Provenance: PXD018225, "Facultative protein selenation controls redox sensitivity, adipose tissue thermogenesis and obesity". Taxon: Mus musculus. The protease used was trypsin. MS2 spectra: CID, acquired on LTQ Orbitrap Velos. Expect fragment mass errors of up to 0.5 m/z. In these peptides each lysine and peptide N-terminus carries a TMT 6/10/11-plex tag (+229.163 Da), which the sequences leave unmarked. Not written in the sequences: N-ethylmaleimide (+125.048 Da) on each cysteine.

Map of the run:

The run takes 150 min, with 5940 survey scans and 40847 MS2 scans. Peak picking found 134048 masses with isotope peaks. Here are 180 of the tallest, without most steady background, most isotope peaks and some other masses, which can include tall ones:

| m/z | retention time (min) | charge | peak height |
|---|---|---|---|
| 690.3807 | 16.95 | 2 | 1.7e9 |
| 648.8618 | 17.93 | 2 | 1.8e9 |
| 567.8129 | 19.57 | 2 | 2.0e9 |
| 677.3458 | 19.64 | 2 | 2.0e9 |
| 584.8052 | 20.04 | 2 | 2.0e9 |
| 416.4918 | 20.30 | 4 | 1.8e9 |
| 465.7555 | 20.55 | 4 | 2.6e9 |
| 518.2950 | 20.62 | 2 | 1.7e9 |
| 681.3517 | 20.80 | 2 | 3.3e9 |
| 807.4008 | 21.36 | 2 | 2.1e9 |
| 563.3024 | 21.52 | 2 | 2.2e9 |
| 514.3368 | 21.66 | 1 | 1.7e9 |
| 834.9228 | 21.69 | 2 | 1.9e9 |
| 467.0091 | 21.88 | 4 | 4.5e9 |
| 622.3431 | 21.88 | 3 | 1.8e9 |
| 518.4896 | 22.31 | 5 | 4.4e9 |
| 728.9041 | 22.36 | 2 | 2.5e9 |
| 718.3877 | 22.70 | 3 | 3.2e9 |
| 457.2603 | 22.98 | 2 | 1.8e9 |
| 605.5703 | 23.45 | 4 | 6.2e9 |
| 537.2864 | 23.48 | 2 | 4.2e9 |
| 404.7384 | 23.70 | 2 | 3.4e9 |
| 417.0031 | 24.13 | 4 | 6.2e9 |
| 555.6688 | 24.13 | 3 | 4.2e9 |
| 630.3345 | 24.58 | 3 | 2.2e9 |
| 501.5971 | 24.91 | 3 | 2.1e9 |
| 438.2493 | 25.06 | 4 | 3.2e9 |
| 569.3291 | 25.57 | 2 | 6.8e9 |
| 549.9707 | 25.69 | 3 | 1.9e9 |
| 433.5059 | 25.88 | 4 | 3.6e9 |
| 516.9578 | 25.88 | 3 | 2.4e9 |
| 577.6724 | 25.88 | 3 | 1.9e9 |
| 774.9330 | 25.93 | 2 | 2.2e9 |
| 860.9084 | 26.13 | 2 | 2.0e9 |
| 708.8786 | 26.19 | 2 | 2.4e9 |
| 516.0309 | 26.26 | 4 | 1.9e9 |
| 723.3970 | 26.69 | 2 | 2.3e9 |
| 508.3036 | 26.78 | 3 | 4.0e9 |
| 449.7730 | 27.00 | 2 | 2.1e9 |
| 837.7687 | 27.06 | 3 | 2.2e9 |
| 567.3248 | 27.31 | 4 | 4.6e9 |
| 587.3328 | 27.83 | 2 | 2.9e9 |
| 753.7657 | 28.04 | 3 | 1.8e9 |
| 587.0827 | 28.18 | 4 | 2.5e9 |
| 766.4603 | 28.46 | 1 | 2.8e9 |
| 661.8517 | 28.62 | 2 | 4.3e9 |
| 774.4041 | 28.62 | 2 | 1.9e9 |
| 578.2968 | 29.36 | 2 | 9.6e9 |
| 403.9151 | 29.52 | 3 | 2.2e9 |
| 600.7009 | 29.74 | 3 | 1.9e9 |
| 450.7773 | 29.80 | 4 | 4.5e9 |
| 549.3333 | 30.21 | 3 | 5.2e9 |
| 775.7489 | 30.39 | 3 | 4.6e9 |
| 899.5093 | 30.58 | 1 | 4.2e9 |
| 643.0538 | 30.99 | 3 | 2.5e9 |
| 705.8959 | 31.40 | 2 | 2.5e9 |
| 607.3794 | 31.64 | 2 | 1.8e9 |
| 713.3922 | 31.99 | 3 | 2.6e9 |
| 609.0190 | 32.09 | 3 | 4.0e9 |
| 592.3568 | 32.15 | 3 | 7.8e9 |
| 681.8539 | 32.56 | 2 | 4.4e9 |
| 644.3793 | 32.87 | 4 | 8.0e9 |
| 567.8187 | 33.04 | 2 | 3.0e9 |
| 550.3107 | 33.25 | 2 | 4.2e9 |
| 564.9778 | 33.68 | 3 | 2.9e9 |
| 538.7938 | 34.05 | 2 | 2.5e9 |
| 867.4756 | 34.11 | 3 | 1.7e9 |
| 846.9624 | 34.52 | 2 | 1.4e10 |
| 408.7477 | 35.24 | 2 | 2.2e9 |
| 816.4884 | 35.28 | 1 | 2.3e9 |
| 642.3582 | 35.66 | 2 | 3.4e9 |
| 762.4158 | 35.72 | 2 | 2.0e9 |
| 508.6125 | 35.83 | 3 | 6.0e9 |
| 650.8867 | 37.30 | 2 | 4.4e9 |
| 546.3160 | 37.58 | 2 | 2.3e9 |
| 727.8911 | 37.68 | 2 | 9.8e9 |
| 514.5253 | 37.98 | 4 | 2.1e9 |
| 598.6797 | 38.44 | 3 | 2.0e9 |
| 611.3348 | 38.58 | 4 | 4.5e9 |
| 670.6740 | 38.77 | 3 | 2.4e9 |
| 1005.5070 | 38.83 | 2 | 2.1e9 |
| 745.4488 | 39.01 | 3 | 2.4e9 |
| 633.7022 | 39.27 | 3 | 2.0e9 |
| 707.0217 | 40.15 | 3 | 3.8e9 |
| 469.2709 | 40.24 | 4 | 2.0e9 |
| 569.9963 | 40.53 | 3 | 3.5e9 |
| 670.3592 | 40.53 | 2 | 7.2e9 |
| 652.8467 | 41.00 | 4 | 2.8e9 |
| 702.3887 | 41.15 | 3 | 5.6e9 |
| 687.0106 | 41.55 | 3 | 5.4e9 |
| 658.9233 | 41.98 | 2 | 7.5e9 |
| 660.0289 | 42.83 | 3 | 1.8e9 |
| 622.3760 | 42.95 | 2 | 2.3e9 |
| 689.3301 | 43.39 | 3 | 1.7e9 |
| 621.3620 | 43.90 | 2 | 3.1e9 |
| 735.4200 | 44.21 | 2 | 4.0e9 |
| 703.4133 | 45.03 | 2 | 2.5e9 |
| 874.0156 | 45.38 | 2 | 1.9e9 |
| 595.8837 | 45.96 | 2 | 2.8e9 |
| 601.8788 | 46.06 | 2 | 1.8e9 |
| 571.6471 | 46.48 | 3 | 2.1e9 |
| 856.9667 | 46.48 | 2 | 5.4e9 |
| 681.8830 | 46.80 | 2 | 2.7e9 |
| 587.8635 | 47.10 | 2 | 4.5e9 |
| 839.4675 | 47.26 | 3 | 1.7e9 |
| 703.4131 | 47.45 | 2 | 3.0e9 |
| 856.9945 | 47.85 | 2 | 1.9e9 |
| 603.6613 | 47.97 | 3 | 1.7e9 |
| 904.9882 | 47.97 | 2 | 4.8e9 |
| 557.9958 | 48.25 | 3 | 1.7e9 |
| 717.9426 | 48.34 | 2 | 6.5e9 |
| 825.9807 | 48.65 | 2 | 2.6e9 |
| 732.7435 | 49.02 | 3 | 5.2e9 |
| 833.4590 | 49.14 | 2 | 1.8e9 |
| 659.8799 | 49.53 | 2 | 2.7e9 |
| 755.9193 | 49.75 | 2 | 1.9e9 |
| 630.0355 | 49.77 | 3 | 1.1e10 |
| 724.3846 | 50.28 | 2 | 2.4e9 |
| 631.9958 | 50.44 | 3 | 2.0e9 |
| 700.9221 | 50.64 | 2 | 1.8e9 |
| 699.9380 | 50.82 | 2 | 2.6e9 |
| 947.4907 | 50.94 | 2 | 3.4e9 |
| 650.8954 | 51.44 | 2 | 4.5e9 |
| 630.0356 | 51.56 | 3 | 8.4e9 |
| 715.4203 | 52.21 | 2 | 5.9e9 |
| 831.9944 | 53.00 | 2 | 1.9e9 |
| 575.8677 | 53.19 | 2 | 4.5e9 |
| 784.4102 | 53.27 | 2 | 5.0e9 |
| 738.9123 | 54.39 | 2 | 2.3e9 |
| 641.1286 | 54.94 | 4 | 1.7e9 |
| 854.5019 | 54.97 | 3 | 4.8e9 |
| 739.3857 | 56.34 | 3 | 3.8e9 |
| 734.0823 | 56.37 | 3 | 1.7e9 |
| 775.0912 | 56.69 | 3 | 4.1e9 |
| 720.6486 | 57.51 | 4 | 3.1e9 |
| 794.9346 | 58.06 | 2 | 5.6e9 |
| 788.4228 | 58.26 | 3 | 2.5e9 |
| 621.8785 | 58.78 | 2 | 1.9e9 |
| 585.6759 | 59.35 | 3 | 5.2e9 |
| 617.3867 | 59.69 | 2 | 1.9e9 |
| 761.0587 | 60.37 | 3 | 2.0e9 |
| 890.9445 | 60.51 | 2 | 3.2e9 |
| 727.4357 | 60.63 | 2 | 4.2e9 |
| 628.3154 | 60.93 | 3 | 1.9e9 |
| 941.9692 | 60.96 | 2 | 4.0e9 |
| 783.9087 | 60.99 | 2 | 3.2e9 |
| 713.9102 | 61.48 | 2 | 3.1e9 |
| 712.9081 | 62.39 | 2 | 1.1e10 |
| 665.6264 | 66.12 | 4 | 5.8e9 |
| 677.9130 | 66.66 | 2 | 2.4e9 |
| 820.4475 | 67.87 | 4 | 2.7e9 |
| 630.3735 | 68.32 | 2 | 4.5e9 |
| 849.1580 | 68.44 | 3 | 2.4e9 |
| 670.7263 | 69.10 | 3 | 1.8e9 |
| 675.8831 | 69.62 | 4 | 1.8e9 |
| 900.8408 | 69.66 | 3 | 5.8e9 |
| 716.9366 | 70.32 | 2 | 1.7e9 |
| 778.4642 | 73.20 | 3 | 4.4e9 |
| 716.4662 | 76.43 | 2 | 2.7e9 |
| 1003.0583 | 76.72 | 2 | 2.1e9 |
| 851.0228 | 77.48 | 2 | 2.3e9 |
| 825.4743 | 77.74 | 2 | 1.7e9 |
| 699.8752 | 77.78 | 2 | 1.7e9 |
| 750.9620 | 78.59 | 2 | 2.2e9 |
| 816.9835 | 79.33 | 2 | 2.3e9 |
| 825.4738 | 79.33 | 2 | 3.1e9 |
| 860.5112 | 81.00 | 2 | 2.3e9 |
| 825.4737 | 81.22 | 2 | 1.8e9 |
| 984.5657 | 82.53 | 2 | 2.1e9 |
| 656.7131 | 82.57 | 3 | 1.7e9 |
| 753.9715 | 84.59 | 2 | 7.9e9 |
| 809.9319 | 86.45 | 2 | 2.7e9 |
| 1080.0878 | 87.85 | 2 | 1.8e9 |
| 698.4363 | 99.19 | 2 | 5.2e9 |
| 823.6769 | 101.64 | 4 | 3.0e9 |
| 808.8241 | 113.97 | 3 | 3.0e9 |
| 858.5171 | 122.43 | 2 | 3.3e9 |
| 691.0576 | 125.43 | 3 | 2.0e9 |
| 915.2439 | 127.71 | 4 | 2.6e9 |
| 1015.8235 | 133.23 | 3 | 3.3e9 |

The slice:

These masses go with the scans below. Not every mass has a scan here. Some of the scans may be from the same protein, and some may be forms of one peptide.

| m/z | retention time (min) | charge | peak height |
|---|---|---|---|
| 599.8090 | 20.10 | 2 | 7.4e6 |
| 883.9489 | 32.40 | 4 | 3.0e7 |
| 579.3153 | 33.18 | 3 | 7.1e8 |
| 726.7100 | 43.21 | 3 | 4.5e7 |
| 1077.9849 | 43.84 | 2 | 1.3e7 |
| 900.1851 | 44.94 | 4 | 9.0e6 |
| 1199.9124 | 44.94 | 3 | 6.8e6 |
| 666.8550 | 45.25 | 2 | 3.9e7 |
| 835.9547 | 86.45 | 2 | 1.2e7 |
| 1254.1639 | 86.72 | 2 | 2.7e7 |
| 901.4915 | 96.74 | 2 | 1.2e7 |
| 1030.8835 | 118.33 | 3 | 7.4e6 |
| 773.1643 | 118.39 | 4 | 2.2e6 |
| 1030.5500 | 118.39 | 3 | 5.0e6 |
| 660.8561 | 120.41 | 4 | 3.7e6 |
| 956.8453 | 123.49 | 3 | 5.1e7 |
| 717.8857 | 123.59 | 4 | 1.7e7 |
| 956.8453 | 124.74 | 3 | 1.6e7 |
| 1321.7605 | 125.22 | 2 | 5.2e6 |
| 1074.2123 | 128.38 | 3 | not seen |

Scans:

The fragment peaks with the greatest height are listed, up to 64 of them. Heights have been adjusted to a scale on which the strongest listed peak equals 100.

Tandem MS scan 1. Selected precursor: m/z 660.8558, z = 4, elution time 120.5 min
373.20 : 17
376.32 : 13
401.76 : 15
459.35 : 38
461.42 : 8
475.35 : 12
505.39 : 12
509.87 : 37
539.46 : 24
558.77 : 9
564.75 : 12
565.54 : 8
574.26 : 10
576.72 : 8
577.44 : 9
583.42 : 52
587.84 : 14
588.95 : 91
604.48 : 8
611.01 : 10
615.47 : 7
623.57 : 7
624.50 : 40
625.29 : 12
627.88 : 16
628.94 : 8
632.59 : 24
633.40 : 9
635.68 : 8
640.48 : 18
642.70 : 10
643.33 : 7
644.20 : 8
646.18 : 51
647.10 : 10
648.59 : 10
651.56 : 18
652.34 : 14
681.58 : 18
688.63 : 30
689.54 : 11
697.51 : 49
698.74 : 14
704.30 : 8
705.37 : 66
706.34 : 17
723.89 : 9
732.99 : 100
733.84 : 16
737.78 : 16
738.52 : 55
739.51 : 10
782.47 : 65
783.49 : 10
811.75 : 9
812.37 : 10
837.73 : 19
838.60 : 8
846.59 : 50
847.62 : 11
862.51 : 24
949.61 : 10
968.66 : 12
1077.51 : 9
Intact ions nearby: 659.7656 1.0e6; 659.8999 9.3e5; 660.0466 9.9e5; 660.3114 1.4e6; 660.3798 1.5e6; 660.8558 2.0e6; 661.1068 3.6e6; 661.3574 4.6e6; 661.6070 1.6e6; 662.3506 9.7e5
Fragment matches: 376.32 y1 +K, 475.35 y2 +V, 688.63 y4 +RG, 732.99 y11 2+, 588.95 b10 2+, 632.59 b11 2+ +S, 623.57 b11-H2O 2+
Proposed peptide: TASPSTSSIDSTTDSRERGVK
Match confidence: speculative, 35%
Other candidates: -

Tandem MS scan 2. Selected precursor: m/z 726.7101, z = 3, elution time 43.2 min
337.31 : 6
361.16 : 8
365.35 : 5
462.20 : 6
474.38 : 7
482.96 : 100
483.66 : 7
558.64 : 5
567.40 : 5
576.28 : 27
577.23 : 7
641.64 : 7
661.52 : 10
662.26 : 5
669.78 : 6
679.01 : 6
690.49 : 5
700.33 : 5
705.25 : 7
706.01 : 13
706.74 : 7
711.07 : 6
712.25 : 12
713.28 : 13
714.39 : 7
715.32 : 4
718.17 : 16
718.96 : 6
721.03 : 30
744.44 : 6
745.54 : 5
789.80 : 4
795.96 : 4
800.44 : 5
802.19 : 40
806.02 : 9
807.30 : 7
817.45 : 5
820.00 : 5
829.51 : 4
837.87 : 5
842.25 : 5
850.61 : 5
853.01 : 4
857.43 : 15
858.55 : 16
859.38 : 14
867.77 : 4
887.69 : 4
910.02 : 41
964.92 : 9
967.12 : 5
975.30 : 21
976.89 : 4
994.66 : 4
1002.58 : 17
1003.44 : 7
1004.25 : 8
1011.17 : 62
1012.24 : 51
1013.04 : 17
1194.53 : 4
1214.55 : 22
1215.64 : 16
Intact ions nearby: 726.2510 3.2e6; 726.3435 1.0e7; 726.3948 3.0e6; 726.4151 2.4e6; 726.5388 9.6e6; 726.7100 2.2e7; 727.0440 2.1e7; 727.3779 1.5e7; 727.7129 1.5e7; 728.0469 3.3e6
Fragment matches: no ion series assigned
Proposed peptide: no peptide assigned

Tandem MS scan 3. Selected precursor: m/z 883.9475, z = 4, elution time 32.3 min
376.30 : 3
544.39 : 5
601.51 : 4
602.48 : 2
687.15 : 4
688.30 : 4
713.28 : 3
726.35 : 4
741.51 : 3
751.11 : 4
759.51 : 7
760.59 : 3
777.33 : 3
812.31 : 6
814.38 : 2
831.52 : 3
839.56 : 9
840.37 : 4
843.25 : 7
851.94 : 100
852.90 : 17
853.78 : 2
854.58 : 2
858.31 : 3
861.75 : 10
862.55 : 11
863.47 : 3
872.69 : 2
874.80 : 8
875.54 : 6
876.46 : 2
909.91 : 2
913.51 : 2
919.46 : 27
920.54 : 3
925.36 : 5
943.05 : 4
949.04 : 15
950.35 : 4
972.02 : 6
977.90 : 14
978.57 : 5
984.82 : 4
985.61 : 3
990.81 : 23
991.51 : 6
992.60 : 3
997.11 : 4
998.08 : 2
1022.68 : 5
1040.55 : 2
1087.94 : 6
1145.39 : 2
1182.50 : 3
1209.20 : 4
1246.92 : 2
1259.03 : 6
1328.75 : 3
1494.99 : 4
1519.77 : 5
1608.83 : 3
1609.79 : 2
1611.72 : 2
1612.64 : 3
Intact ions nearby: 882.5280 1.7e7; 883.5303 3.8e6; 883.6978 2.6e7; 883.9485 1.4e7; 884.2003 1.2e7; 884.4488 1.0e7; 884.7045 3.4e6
Fragment matches: 376.30 y1 +K, 544.39 y3 +PA, 601.51 y4 +G, 688.30 y5 +S, 759.51 y6 +A, 1209.20 b21 2+, 1494.99 b28 2+, 741.51 y6-H2O, 726.35 b6-H2O, 1611.72 b14-NH3, 602.48 y4 isotope, 760.59 y6 isotope
Proposed peptide: GTGGNQREDEVQAGDTTVEDQVGTVASGPAK as its M+1 isotope
Match confidence: speculative, 20%
Other candidates: GTGGN(deam)QREDEVQAGDTTVEDQVGTVASGPAK - speculative, 20%; GTGGNQREDEVQ(deam)AGDTTVEDQVGTVASGPAK - speculative, 15%; GTGGNQ(deam)REDEVQAGDTTVEDQVGTVASGPAK - speculative, 10%

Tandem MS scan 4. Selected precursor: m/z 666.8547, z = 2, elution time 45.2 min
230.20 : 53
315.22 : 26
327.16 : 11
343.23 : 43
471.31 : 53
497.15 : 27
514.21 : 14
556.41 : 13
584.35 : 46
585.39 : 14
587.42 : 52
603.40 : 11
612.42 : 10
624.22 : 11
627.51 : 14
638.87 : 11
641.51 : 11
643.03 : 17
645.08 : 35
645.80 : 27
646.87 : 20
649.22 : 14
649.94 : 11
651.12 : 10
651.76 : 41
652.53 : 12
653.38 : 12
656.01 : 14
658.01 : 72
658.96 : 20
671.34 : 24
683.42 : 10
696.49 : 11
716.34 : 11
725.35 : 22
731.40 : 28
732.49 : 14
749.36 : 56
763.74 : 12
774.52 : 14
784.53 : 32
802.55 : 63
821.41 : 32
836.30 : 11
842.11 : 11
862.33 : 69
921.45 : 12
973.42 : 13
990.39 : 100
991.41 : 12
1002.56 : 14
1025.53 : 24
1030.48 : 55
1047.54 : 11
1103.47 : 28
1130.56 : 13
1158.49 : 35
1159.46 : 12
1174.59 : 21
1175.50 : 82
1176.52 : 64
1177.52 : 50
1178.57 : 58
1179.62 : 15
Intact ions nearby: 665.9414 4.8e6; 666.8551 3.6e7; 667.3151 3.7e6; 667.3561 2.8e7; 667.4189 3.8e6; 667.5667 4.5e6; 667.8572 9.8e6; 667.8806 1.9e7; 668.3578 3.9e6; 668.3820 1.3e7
Fragment matches: 749.36 y5, 862.33 y6 +I, 990.39 y7 +Q, 343.23 b1 +L, 471.31 b2 +Q, 584.35 b3 +I, 671.34 b4 +S, 802.55 b5 +M, 1030.48 b6 +C, 1158.49 b7 +Q, 514.21 y3-NH3, 973.42 y7-NH3, 315.22 a1, 556.41 a3, 1130.56 a7, 658.01 parent-H2O 2+, 585.39 b3 isotope, 991.41 y7 isotope, 1159.46 b7 isotope
Proposed peptide: LQISMCQR
Match confidence: firm, 99%
Other candidates: -

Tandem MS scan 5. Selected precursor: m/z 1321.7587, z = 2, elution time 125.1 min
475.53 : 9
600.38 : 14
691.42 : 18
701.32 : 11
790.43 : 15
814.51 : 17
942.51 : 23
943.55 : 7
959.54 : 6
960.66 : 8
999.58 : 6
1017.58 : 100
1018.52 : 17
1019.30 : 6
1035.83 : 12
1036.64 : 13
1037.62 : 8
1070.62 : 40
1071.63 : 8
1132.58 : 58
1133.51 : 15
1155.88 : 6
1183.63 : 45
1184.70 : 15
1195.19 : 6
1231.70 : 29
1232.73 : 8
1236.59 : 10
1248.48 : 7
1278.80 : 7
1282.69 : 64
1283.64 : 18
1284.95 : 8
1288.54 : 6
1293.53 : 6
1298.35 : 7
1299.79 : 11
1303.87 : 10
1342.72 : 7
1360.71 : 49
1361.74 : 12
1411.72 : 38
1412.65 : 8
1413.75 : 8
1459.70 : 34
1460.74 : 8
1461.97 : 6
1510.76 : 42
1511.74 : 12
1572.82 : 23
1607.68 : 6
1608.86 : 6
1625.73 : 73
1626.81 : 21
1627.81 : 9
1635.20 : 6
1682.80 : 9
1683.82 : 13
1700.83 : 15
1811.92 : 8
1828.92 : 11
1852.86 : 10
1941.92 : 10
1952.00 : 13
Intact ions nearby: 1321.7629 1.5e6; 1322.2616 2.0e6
Fragment matches: 691.42 y4, 790.43 y5 +V, 960.66 y7 +GI, 1017.58 y8 +G, 1132.58 y9 +D, 1231.70 y10 +V, 1360.71 y11 +E, 1459.70 y12 +V, 1572.82 y13 +L, 1700.83 y14 +Q, 1828.92 y15 +Q, 1941.92 y16 +L, 600.38 b3 +QIE, 701.32 b4 +T, 814.51 b5 +L, 942.51 b6 +Q, 1070.62 b7 +Q, 1183.63 b8 +L, 1282.69 b9 +V, 1411.72 b10 +E, 1510.76 b11 +V, 1625.73 b12 +D, 1682.80 b13 +G, 1852.86 b15 +GI, 1952.00 b16 +V, 999.58 y8-H2O, 1342.72 y11-H2O, 1683.82 y14-NH3, 1811.92 y15-NH3, 1608.86 b12-NH3, 1018.52 y8 isotope, 1071.63 b7 isotope, 1133.51 y9 isotope, 1184.70 b8 isotope, 1232.73 y10 isotope, 1283.64 b9 isotope, 1361.74 y11 isotope, 1412.65 b10 isotope, 1460.74 y12 isotope, 1511.74 b11 isotope, 1626.81 b12 isotope
Proposed peptide: QIETLQQLVEVDGGIVSEVK
Match confidence: firm, 99%
Other candidates: -

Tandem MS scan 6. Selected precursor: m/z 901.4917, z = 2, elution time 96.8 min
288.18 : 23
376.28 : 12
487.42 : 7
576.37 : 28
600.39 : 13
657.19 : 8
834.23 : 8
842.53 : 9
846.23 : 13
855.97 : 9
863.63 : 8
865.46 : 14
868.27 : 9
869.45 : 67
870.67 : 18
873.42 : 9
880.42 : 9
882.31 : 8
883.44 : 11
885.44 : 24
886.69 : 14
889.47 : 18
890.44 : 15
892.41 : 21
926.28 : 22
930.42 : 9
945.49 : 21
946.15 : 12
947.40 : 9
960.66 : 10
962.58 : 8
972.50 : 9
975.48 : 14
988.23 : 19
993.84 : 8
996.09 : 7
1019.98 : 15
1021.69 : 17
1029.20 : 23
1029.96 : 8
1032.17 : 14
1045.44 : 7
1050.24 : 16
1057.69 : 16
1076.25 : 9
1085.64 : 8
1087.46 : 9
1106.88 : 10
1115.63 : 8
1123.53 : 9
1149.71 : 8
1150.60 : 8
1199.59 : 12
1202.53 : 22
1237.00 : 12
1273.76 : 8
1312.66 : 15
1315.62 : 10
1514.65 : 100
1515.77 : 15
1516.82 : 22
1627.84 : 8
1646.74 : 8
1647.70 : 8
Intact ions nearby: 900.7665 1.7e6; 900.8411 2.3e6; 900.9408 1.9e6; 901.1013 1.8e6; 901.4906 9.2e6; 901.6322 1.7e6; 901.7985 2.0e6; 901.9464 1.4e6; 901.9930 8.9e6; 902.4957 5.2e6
Fragment matches: 288.18 y2 +IR, 1202.53 y10, 1315.62 y11 +L, 1515.77 y13 +SL, 487.42 b3 +GSL, 600.39 b4 +L, 885.44 b6 +GC, 972.50 b7 +S, 1085.64 b8 +I, 1199.59 b9 +N, 1312.66 b10 +I, 1514.65 b12 +SD, 1627.84 b13 +I, 892.41 parent-H2O 2+
Proposed peptide: GSLLGCSINISDIR
Match confidence: firm, 99%
Other candidates: -

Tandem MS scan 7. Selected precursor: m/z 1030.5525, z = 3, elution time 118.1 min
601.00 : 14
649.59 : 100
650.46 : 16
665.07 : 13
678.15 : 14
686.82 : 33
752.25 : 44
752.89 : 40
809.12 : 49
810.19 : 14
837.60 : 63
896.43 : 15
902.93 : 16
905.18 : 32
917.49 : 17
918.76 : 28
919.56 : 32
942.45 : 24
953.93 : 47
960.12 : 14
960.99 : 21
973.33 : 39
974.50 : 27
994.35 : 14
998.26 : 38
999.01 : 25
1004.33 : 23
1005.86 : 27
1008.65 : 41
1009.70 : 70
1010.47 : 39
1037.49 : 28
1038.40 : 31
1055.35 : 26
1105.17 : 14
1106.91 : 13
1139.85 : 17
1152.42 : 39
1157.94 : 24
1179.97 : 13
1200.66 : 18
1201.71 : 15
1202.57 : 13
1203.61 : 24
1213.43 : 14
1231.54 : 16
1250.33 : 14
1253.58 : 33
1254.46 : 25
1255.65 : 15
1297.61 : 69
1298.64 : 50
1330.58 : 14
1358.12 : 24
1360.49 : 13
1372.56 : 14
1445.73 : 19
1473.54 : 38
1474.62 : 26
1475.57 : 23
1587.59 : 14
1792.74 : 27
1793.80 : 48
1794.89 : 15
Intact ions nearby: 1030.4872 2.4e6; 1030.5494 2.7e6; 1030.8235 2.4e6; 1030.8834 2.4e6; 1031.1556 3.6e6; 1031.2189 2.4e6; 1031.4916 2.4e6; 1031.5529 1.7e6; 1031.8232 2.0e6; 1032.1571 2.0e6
Fragment matches: 917.49 y6, 1004.33 y7 +S, 1200.66 y9 +PV, 601.00 y9 2+, 1297.61 y10 +P, 649.59 y10 2+, 1152.42 y19 2+, 942.45 b6, 1330.58 b9 +LFQ, 1445.73 b10 +D, 1792.74 b13 +EAF, 994.35 b15 2+ +PP, 1358.12 b22 2+, 1037.49 b7-H2O, 1201.71 y9 isotope, 1298.64 y10 isotope
Proposed peptide: CLQSGVLFQDEAFPPVSHSLGFK
Match confidence: firm, 99%
Other candidates: -

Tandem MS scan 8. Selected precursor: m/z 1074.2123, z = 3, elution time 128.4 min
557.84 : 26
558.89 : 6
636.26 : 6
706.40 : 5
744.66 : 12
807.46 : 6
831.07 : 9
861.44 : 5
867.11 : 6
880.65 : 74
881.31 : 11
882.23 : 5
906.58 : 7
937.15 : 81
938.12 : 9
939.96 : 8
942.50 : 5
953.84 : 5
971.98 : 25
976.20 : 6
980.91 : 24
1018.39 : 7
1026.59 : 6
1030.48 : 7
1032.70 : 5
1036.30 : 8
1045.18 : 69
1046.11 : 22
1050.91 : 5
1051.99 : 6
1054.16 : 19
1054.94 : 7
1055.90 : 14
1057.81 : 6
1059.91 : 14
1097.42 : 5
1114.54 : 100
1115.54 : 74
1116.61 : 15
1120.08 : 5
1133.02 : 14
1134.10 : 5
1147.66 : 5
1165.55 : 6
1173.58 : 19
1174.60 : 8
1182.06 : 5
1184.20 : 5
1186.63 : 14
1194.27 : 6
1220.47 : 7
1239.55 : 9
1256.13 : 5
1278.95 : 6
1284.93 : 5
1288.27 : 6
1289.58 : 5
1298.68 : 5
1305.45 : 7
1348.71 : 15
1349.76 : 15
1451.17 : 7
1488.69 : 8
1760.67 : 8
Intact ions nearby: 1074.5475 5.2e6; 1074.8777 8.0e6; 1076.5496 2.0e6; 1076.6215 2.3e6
Fragment matches: 706.40 y4, 807.46 y5 +T, 1114.54 y8 +PPI, 557.84 y8 2+, 1348.71 y10 +SF, 867.11 y14 2+, 636.26 b3 +ENY, 1173.58 b7, 1488.69 b10 +DAE, 831.07 b12 2+ +GD, 880.65 b13 2+ +V, 937.15 b14 2+ +I, 980.91 b15 2+ +S, 1054.16 b16 2+ +F, 1045.18 b16-H2O 2+, 1115.54 y8 isotope, 1174.60 b7 isotope, 1349.76 y10 isotope
Proposed peptide: ENYPCLVDAEGDVISFPPITNSEK
Match confidence: good, 90%
Other candidates: -

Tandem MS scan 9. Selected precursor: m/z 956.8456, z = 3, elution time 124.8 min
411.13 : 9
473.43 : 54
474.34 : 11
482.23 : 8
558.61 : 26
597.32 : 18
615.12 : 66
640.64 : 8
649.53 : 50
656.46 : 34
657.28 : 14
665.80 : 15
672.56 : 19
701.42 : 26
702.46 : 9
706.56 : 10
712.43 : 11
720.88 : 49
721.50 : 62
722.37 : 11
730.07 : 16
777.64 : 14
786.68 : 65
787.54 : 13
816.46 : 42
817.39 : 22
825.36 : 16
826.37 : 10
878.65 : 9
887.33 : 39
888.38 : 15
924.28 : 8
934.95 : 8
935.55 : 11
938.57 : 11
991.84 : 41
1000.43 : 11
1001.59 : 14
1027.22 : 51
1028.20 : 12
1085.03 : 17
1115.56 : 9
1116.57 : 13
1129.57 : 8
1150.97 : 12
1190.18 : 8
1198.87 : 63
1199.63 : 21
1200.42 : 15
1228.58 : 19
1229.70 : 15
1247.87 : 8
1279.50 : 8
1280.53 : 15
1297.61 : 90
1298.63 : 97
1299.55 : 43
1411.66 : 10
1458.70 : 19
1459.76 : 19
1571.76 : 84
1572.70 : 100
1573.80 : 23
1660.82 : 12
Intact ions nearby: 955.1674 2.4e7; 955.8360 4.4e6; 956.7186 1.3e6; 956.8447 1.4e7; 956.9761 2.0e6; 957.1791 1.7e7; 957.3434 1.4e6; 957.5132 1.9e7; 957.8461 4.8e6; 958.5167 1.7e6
Fragment matches: 473.43 y2 +PK, 701.42 y3 +C, 816.46 y4 +D, 887.33 y5 +A, 1000.43 y6 +L, 1129.57 y7 +E, 1297.61 y9 +PA, 649.53 y9 2+, 672.56 b4, 1115.56 b8, 1228.58 b9 +L, 665.80 b10 2+ +T, 1458.70 b11 +E, 730.07 b11 2+, 1571.76 b12 +I, 786.68 b12 2+, 934.95 b15 2+ +PAE, 991.84 b16 2+ +L, 1027.22 b17 2+ +A, 1085.03 b18 2+ +D, 1198.87 b19 2+ +C, 1280.53 y9-NH3, 656.46 b10-H2O 2+, 720.88 b11-H2O 2+, 777.64 b12-H2O 2+, 474.34 y2 isotope, 702.46 y3 isotope, 817.39 y4 isotope, 888.38 y5 isotope, 1229.70 b9 isotope, 1459.76 b11 isotope, 1572.70 b12 isotope
Proposed peptide: TLDLSNNQLTEIPAELADCPK
Match confidence: firm, 99%
Other candidates: -

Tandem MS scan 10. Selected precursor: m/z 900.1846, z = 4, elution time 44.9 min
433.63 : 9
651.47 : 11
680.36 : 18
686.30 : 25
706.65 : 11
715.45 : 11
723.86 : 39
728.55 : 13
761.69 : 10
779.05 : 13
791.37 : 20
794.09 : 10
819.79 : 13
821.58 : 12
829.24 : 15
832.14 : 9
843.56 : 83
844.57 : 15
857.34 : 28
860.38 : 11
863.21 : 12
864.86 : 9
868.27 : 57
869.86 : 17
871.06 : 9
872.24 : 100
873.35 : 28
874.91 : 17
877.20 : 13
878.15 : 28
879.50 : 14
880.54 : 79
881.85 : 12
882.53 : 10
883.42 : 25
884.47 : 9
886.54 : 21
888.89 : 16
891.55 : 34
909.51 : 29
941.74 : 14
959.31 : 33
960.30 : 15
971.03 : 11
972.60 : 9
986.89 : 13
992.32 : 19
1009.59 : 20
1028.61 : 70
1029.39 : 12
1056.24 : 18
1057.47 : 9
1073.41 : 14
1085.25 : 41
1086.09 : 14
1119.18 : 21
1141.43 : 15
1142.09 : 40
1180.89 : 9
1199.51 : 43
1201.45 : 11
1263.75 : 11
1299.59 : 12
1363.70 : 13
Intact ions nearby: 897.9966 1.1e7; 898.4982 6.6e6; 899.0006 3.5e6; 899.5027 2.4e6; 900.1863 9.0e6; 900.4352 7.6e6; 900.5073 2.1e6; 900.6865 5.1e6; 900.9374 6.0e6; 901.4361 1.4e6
Fragment matches: 872.24 y6, 959.31 y7 +S, 1073.41 y8 +N, 1201.45 y9 +Q, 715.45 y11 2+ +LD, 651.47 b7 2+, 728.55 b9 2+ +GP, 779.05 b10 2+ +T, 843.56 b11 2+ +E, 971.03 b14 2+ +GPT, 1028.61 b15 2+ +D, 1085.25 b16 2+ +I, 1142.09 b17 2+ +L, 1199.51 b18 2+ +D, 1363.70 b21 2+ +QNS, 1299.59 y10-NH3, 873.35 y6 isotope, 960.30 y7 isotope
Proposed peptide: QNKVEEDGPTEGPTDILDQNSPQCEDR
Match confidence: firm, 99%
Other candidates: -

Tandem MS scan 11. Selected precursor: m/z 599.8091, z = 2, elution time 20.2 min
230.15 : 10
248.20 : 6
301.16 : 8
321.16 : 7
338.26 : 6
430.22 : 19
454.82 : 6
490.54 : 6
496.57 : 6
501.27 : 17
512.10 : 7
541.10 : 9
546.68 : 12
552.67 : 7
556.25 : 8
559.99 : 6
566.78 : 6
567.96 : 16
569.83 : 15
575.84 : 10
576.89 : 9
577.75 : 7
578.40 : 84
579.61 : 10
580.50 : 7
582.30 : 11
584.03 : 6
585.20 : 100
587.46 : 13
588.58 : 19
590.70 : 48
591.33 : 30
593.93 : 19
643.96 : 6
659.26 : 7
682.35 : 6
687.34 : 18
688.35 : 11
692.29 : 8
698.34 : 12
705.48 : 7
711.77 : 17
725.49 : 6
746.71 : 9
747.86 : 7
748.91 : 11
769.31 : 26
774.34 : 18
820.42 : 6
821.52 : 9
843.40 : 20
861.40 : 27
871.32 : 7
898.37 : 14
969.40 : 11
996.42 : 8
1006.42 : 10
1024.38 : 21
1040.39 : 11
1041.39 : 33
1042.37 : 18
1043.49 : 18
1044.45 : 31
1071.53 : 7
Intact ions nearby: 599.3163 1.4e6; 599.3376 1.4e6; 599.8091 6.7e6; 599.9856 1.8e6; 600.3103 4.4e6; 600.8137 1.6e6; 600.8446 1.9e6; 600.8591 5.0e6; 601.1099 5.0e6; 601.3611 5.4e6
Fragment matches: 338.26 y2 +YR, 512.10 y4 +SS, 698.34 y5 +W, 769.31 y6 +A, 898.37 y7 +E, 301.16 b1 +A, 430.22 b2 +E, 501.27 b3 +A, 687.34 b4 +W, 774.34 b5 +S, 861.40 b6 +S, 1024.38 b7 +Y, 321.16 y2-NH3, 843.40 b6-H2O, 1006.42 b7-H2O, 659.26 a4, 996.42 a7, 590.70 parent-H2O 2+, 688.35 b4 isotope
Proposed peptide: AEAWSSYR
Match confidence: firm, 99%
Other candidates: -

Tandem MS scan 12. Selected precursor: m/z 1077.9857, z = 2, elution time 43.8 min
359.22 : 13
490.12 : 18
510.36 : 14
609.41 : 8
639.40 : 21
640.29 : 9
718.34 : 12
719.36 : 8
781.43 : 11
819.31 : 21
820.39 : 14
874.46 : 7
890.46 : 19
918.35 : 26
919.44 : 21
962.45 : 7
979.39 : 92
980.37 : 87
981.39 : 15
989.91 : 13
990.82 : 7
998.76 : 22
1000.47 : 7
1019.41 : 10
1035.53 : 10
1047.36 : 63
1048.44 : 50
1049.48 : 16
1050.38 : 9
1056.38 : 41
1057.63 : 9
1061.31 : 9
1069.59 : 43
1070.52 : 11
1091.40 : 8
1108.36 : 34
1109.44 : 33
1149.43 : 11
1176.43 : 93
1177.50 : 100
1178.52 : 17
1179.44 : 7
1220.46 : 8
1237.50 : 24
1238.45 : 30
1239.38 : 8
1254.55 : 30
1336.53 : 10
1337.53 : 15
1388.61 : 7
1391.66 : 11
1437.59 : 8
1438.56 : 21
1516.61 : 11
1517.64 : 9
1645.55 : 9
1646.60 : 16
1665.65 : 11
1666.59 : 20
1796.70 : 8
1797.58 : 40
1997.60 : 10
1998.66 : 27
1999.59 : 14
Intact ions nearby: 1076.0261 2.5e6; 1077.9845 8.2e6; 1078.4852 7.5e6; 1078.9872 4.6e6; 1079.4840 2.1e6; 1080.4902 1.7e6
Fragment matches: 510.36 y4, 639.40 y5 +E, 979.39 y8 +PNE, 1108.36 y9 +E, 1237.50 y10 +E, 1336.53 y11 +V, 1437.59 y12 +T, 1665.65 y13 +C, 1796.70 y14 +M, 359.22 b1 +E, 718.34 b3 +MC, 819.31 b4 +T, 918.35 b5 +V, 1047.36 b6 +E, 1176.43 b7 +E, 1516.61 b10 +PNE, 1645.55 b11 +E, 962.45 y8-NH3, 1091.40 y9-NH3, 1220.46 y10-NH3, 890.46 a5, 1019.41 a6, 490.12 b2 or y8 2+, 640.29 y5 isotope, 820.39 b4 isotope, 1048.44 b6 isotope, 1517.64 b10 isotope
Proposed peptide: EMCTVEEPNEEFTSR
Match confidence: firm, 99%
Other candidates: -

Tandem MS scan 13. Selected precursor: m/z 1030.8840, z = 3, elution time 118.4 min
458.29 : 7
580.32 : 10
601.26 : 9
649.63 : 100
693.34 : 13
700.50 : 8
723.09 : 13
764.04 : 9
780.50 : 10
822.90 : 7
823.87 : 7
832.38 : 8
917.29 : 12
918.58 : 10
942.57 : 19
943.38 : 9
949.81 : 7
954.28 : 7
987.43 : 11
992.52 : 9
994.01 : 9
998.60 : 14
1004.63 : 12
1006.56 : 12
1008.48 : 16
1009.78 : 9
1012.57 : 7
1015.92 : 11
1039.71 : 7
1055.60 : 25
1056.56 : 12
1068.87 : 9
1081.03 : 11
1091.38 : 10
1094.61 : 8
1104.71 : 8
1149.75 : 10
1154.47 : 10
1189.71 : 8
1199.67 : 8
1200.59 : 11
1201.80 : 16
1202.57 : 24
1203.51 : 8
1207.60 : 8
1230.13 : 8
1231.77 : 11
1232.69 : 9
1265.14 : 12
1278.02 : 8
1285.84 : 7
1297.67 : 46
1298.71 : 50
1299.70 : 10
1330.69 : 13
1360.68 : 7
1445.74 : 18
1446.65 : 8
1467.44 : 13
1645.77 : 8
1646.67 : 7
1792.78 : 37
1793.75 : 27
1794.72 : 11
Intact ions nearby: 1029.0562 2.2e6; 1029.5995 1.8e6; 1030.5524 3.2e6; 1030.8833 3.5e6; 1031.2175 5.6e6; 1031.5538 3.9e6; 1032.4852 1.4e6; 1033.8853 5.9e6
Fragment matches: 580.32 y3 +GFK, 693.34 y4 +L, 780.50 y5 +S, 1004.63 y7 +SH, 1200.59 y9 +PV, 1297.67 y10 +P, 649.63 y10 2+, 723.09 y11 2+ +F, 822.90 y13 2+ +EA, 458.29 b1 +C, 942.57 b6, 1055.60 b7 +L, 1202.57 b8 +F, 1330.69 b9 +Q, 1445.74 b10 +D, 1645.77 b12 +EA, 1792.78 b13 +F, 994.01 b15 2+ +PP, 987.43 y7-NH3, 943.38 b6 isotope, 1056.56 b7 isotope, 1203.51 b8 isotope, 1446.65 b10 isotope, 1646.67 b12 isotope, 1793.75 b13 isotope
Proposed peptide: CLQSGVLFQDEAFPPVSHSLGFK as its M+1 isotope
Match confidence: firm, 99%
Other candidates: -

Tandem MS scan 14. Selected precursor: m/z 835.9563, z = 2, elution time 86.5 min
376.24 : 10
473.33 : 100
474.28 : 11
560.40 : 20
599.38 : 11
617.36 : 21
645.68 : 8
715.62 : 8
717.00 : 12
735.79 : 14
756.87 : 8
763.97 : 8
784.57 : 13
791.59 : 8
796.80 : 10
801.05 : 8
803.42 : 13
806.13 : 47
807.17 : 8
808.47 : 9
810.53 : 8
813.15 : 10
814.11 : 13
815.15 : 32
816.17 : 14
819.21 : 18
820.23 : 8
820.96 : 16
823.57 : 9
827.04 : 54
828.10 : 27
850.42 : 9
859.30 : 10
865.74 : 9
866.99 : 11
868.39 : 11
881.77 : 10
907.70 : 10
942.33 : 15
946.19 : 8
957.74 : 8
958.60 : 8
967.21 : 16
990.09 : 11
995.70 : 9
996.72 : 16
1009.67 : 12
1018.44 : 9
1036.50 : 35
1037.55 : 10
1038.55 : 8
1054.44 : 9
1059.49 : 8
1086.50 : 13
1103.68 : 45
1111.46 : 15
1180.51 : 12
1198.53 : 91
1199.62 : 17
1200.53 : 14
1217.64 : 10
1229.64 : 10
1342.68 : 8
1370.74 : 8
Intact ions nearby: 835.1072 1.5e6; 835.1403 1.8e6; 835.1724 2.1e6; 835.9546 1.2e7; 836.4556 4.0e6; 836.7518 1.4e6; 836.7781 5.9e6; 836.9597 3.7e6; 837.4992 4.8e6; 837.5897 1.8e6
Fragment matches: no ion series assigned
Proposed peptide: unknown

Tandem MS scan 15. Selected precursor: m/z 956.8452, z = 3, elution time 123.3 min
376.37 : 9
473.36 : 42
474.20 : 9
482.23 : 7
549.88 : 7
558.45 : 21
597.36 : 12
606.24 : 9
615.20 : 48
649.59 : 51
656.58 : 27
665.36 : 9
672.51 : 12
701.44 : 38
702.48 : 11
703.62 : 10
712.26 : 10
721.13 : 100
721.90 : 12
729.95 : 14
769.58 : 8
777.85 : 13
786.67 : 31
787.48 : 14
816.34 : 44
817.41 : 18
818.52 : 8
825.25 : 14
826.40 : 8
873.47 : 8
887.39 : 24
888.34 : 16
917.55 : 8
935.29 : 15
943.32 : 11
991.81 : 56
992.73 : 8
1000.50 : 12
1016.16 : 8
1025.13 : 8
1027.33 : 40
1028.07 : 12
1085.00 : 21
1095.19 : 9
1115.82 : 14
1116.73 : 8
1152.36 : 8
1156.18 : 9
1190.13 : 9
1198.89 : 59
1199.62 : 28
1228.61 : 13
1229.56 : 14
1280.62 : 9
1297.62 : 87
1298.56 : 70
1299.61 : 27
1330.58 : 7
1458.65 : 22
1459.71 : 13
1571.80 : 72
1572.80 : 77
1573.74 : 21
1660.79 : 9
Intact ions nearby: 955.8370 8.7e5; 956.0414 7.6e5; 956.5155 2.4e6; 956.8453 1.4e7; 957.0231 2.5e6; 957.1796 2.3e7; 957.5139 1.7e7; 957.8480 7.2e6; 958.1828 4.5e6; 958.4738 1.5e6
The same precursor as scan 9, but 2 min earlier. Recurring here: that scan's b19 2+, y2, y3, y4, y5, y6, y9 and y9 2+.
Fragment matches: 376.37 y1 +K, 473.36 y2 +P, 701.44 y3 +C, 816.34 y4 +D, 887.39 y5 +A, 1000.50 y6 +L, 1297.62 y9 +PAE, 649.59 y9 2+, 672.51 b4, 873.47 b6 +SN, 558.45 b8 2+ +NQ, 1228.61 b9 +L, 665.36 b10 2+ +T, 1458.65 b11 +E, 729.95 b11 2+, 1571.80 b12 +I, 786.67 b12 2+, 935.29 b15 2+ +PAE, 991.81 b16 2+ +L, 1027.33 b17 2+ +A, 1085.00 b18 2+ +D, 1198.89 b19 2+ +C, 1280.62 y9-NH3, 656.58 b10-H2O 2+, 721.13 b11-H2O 2+, 474.20 y2 isotope, 702.48 y3 isotope, 817.41 y4 isotope, 888.34 y5 isotope, 1298.56 y9 isotope, 1459.71 b11 isotope, 1572.80 b12 isotope
Proposed peptide: TLDLSNNQLTEIPAELADCPK
Match confidence: firm, 99%
Other candidates: -

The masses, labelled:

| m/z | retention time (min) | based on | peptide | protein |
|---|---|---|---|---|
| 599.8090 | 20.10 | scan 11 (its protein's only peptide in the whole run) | AEAWSSYR | Rbl2 (rests on one peptide) |
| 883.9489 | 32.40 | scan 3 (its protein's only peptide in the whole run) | GTGGNQREDEVQAGDTTVEDQVGTVASGPAK as its M+1 isotope (only a guess) | Lrrfip1, if the peptide is right (rests on one peptide) |
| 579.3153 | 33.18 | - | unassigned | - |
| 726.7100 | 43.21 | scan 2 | unassigned | - |
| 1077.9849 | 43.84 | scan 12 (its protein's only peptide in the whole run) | EMCTVEEPNEEFTSR | Clock (rests on one peptide) |
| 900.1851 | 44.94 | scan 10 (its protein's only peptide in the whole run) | QNKVEEDGPTEGPTDILDQNSPQCEDR | Lrrfip1 (rests on one peptide) |
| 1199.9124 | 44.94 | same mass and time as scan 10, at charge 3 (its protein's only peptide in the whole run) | QNKVEEDGPTEGPTDILDQNSPQCEDR | Lrrfip1 (rests on one peptide) |
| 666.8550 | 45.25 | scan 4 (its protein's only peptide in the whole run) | LQISMCQR | Fkbp5 (rests on one peptide) |
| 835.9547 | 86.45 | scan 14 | unassigned | - |
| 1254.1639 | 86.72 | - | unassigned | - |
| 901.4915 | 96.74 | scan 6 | GSLLGCSINISDIR | Capn1 |
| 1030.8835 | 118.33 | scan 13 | CLQSGVLFQDEAFPPVSHSLGFK as its M+1 isotope | Capn1 |
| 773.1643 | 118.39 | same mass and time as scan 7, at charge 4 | CLQSGVLFQDEAFPPVSHSLGFK | Capn1 |
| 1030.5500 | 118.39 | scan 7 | CLQSGVLFQDEAFPPVSHSLGFK | Capn1 |
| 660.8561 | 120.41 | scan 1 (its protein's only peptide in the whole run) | TASPSTSSIDSTTDSRERGVK (only a guess) | Acap3, if the peptide is right (rests on one peptide) |
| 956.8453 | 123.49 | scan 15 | TLDLSNNQLTEIPAELADCPK | Lrrc47 |
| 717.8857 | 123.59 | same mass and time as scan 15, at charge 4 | TLDLSNNQLTEIPAELADCPK | Lrrc47 |
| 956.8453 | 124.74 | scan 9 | TLDLSNNQLTEIPAELADCPK | Lrrc47 |
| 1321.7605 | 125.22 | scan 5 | QIETLQQLVEVDGGIVSEVK | Angptl2 |
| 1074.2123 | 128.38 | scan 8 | ENYPCLVDAEGDVISFPPITNSEK | Lrrc47 |

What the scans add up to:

- Scans 6, 7 and 13: 2 peptides of Calpain-1 catalytic subunit (Capn1, O35350). These scans cover residues 49-71 and 245-258 of its 713 residues.
- Scans 8, 9 and 15: 2 peptides of Leucine-rich repeat-containing protein 47 (Lrrc47, Q505F5). These scans cover residues 208-228 and 445-468 of its 581 residues.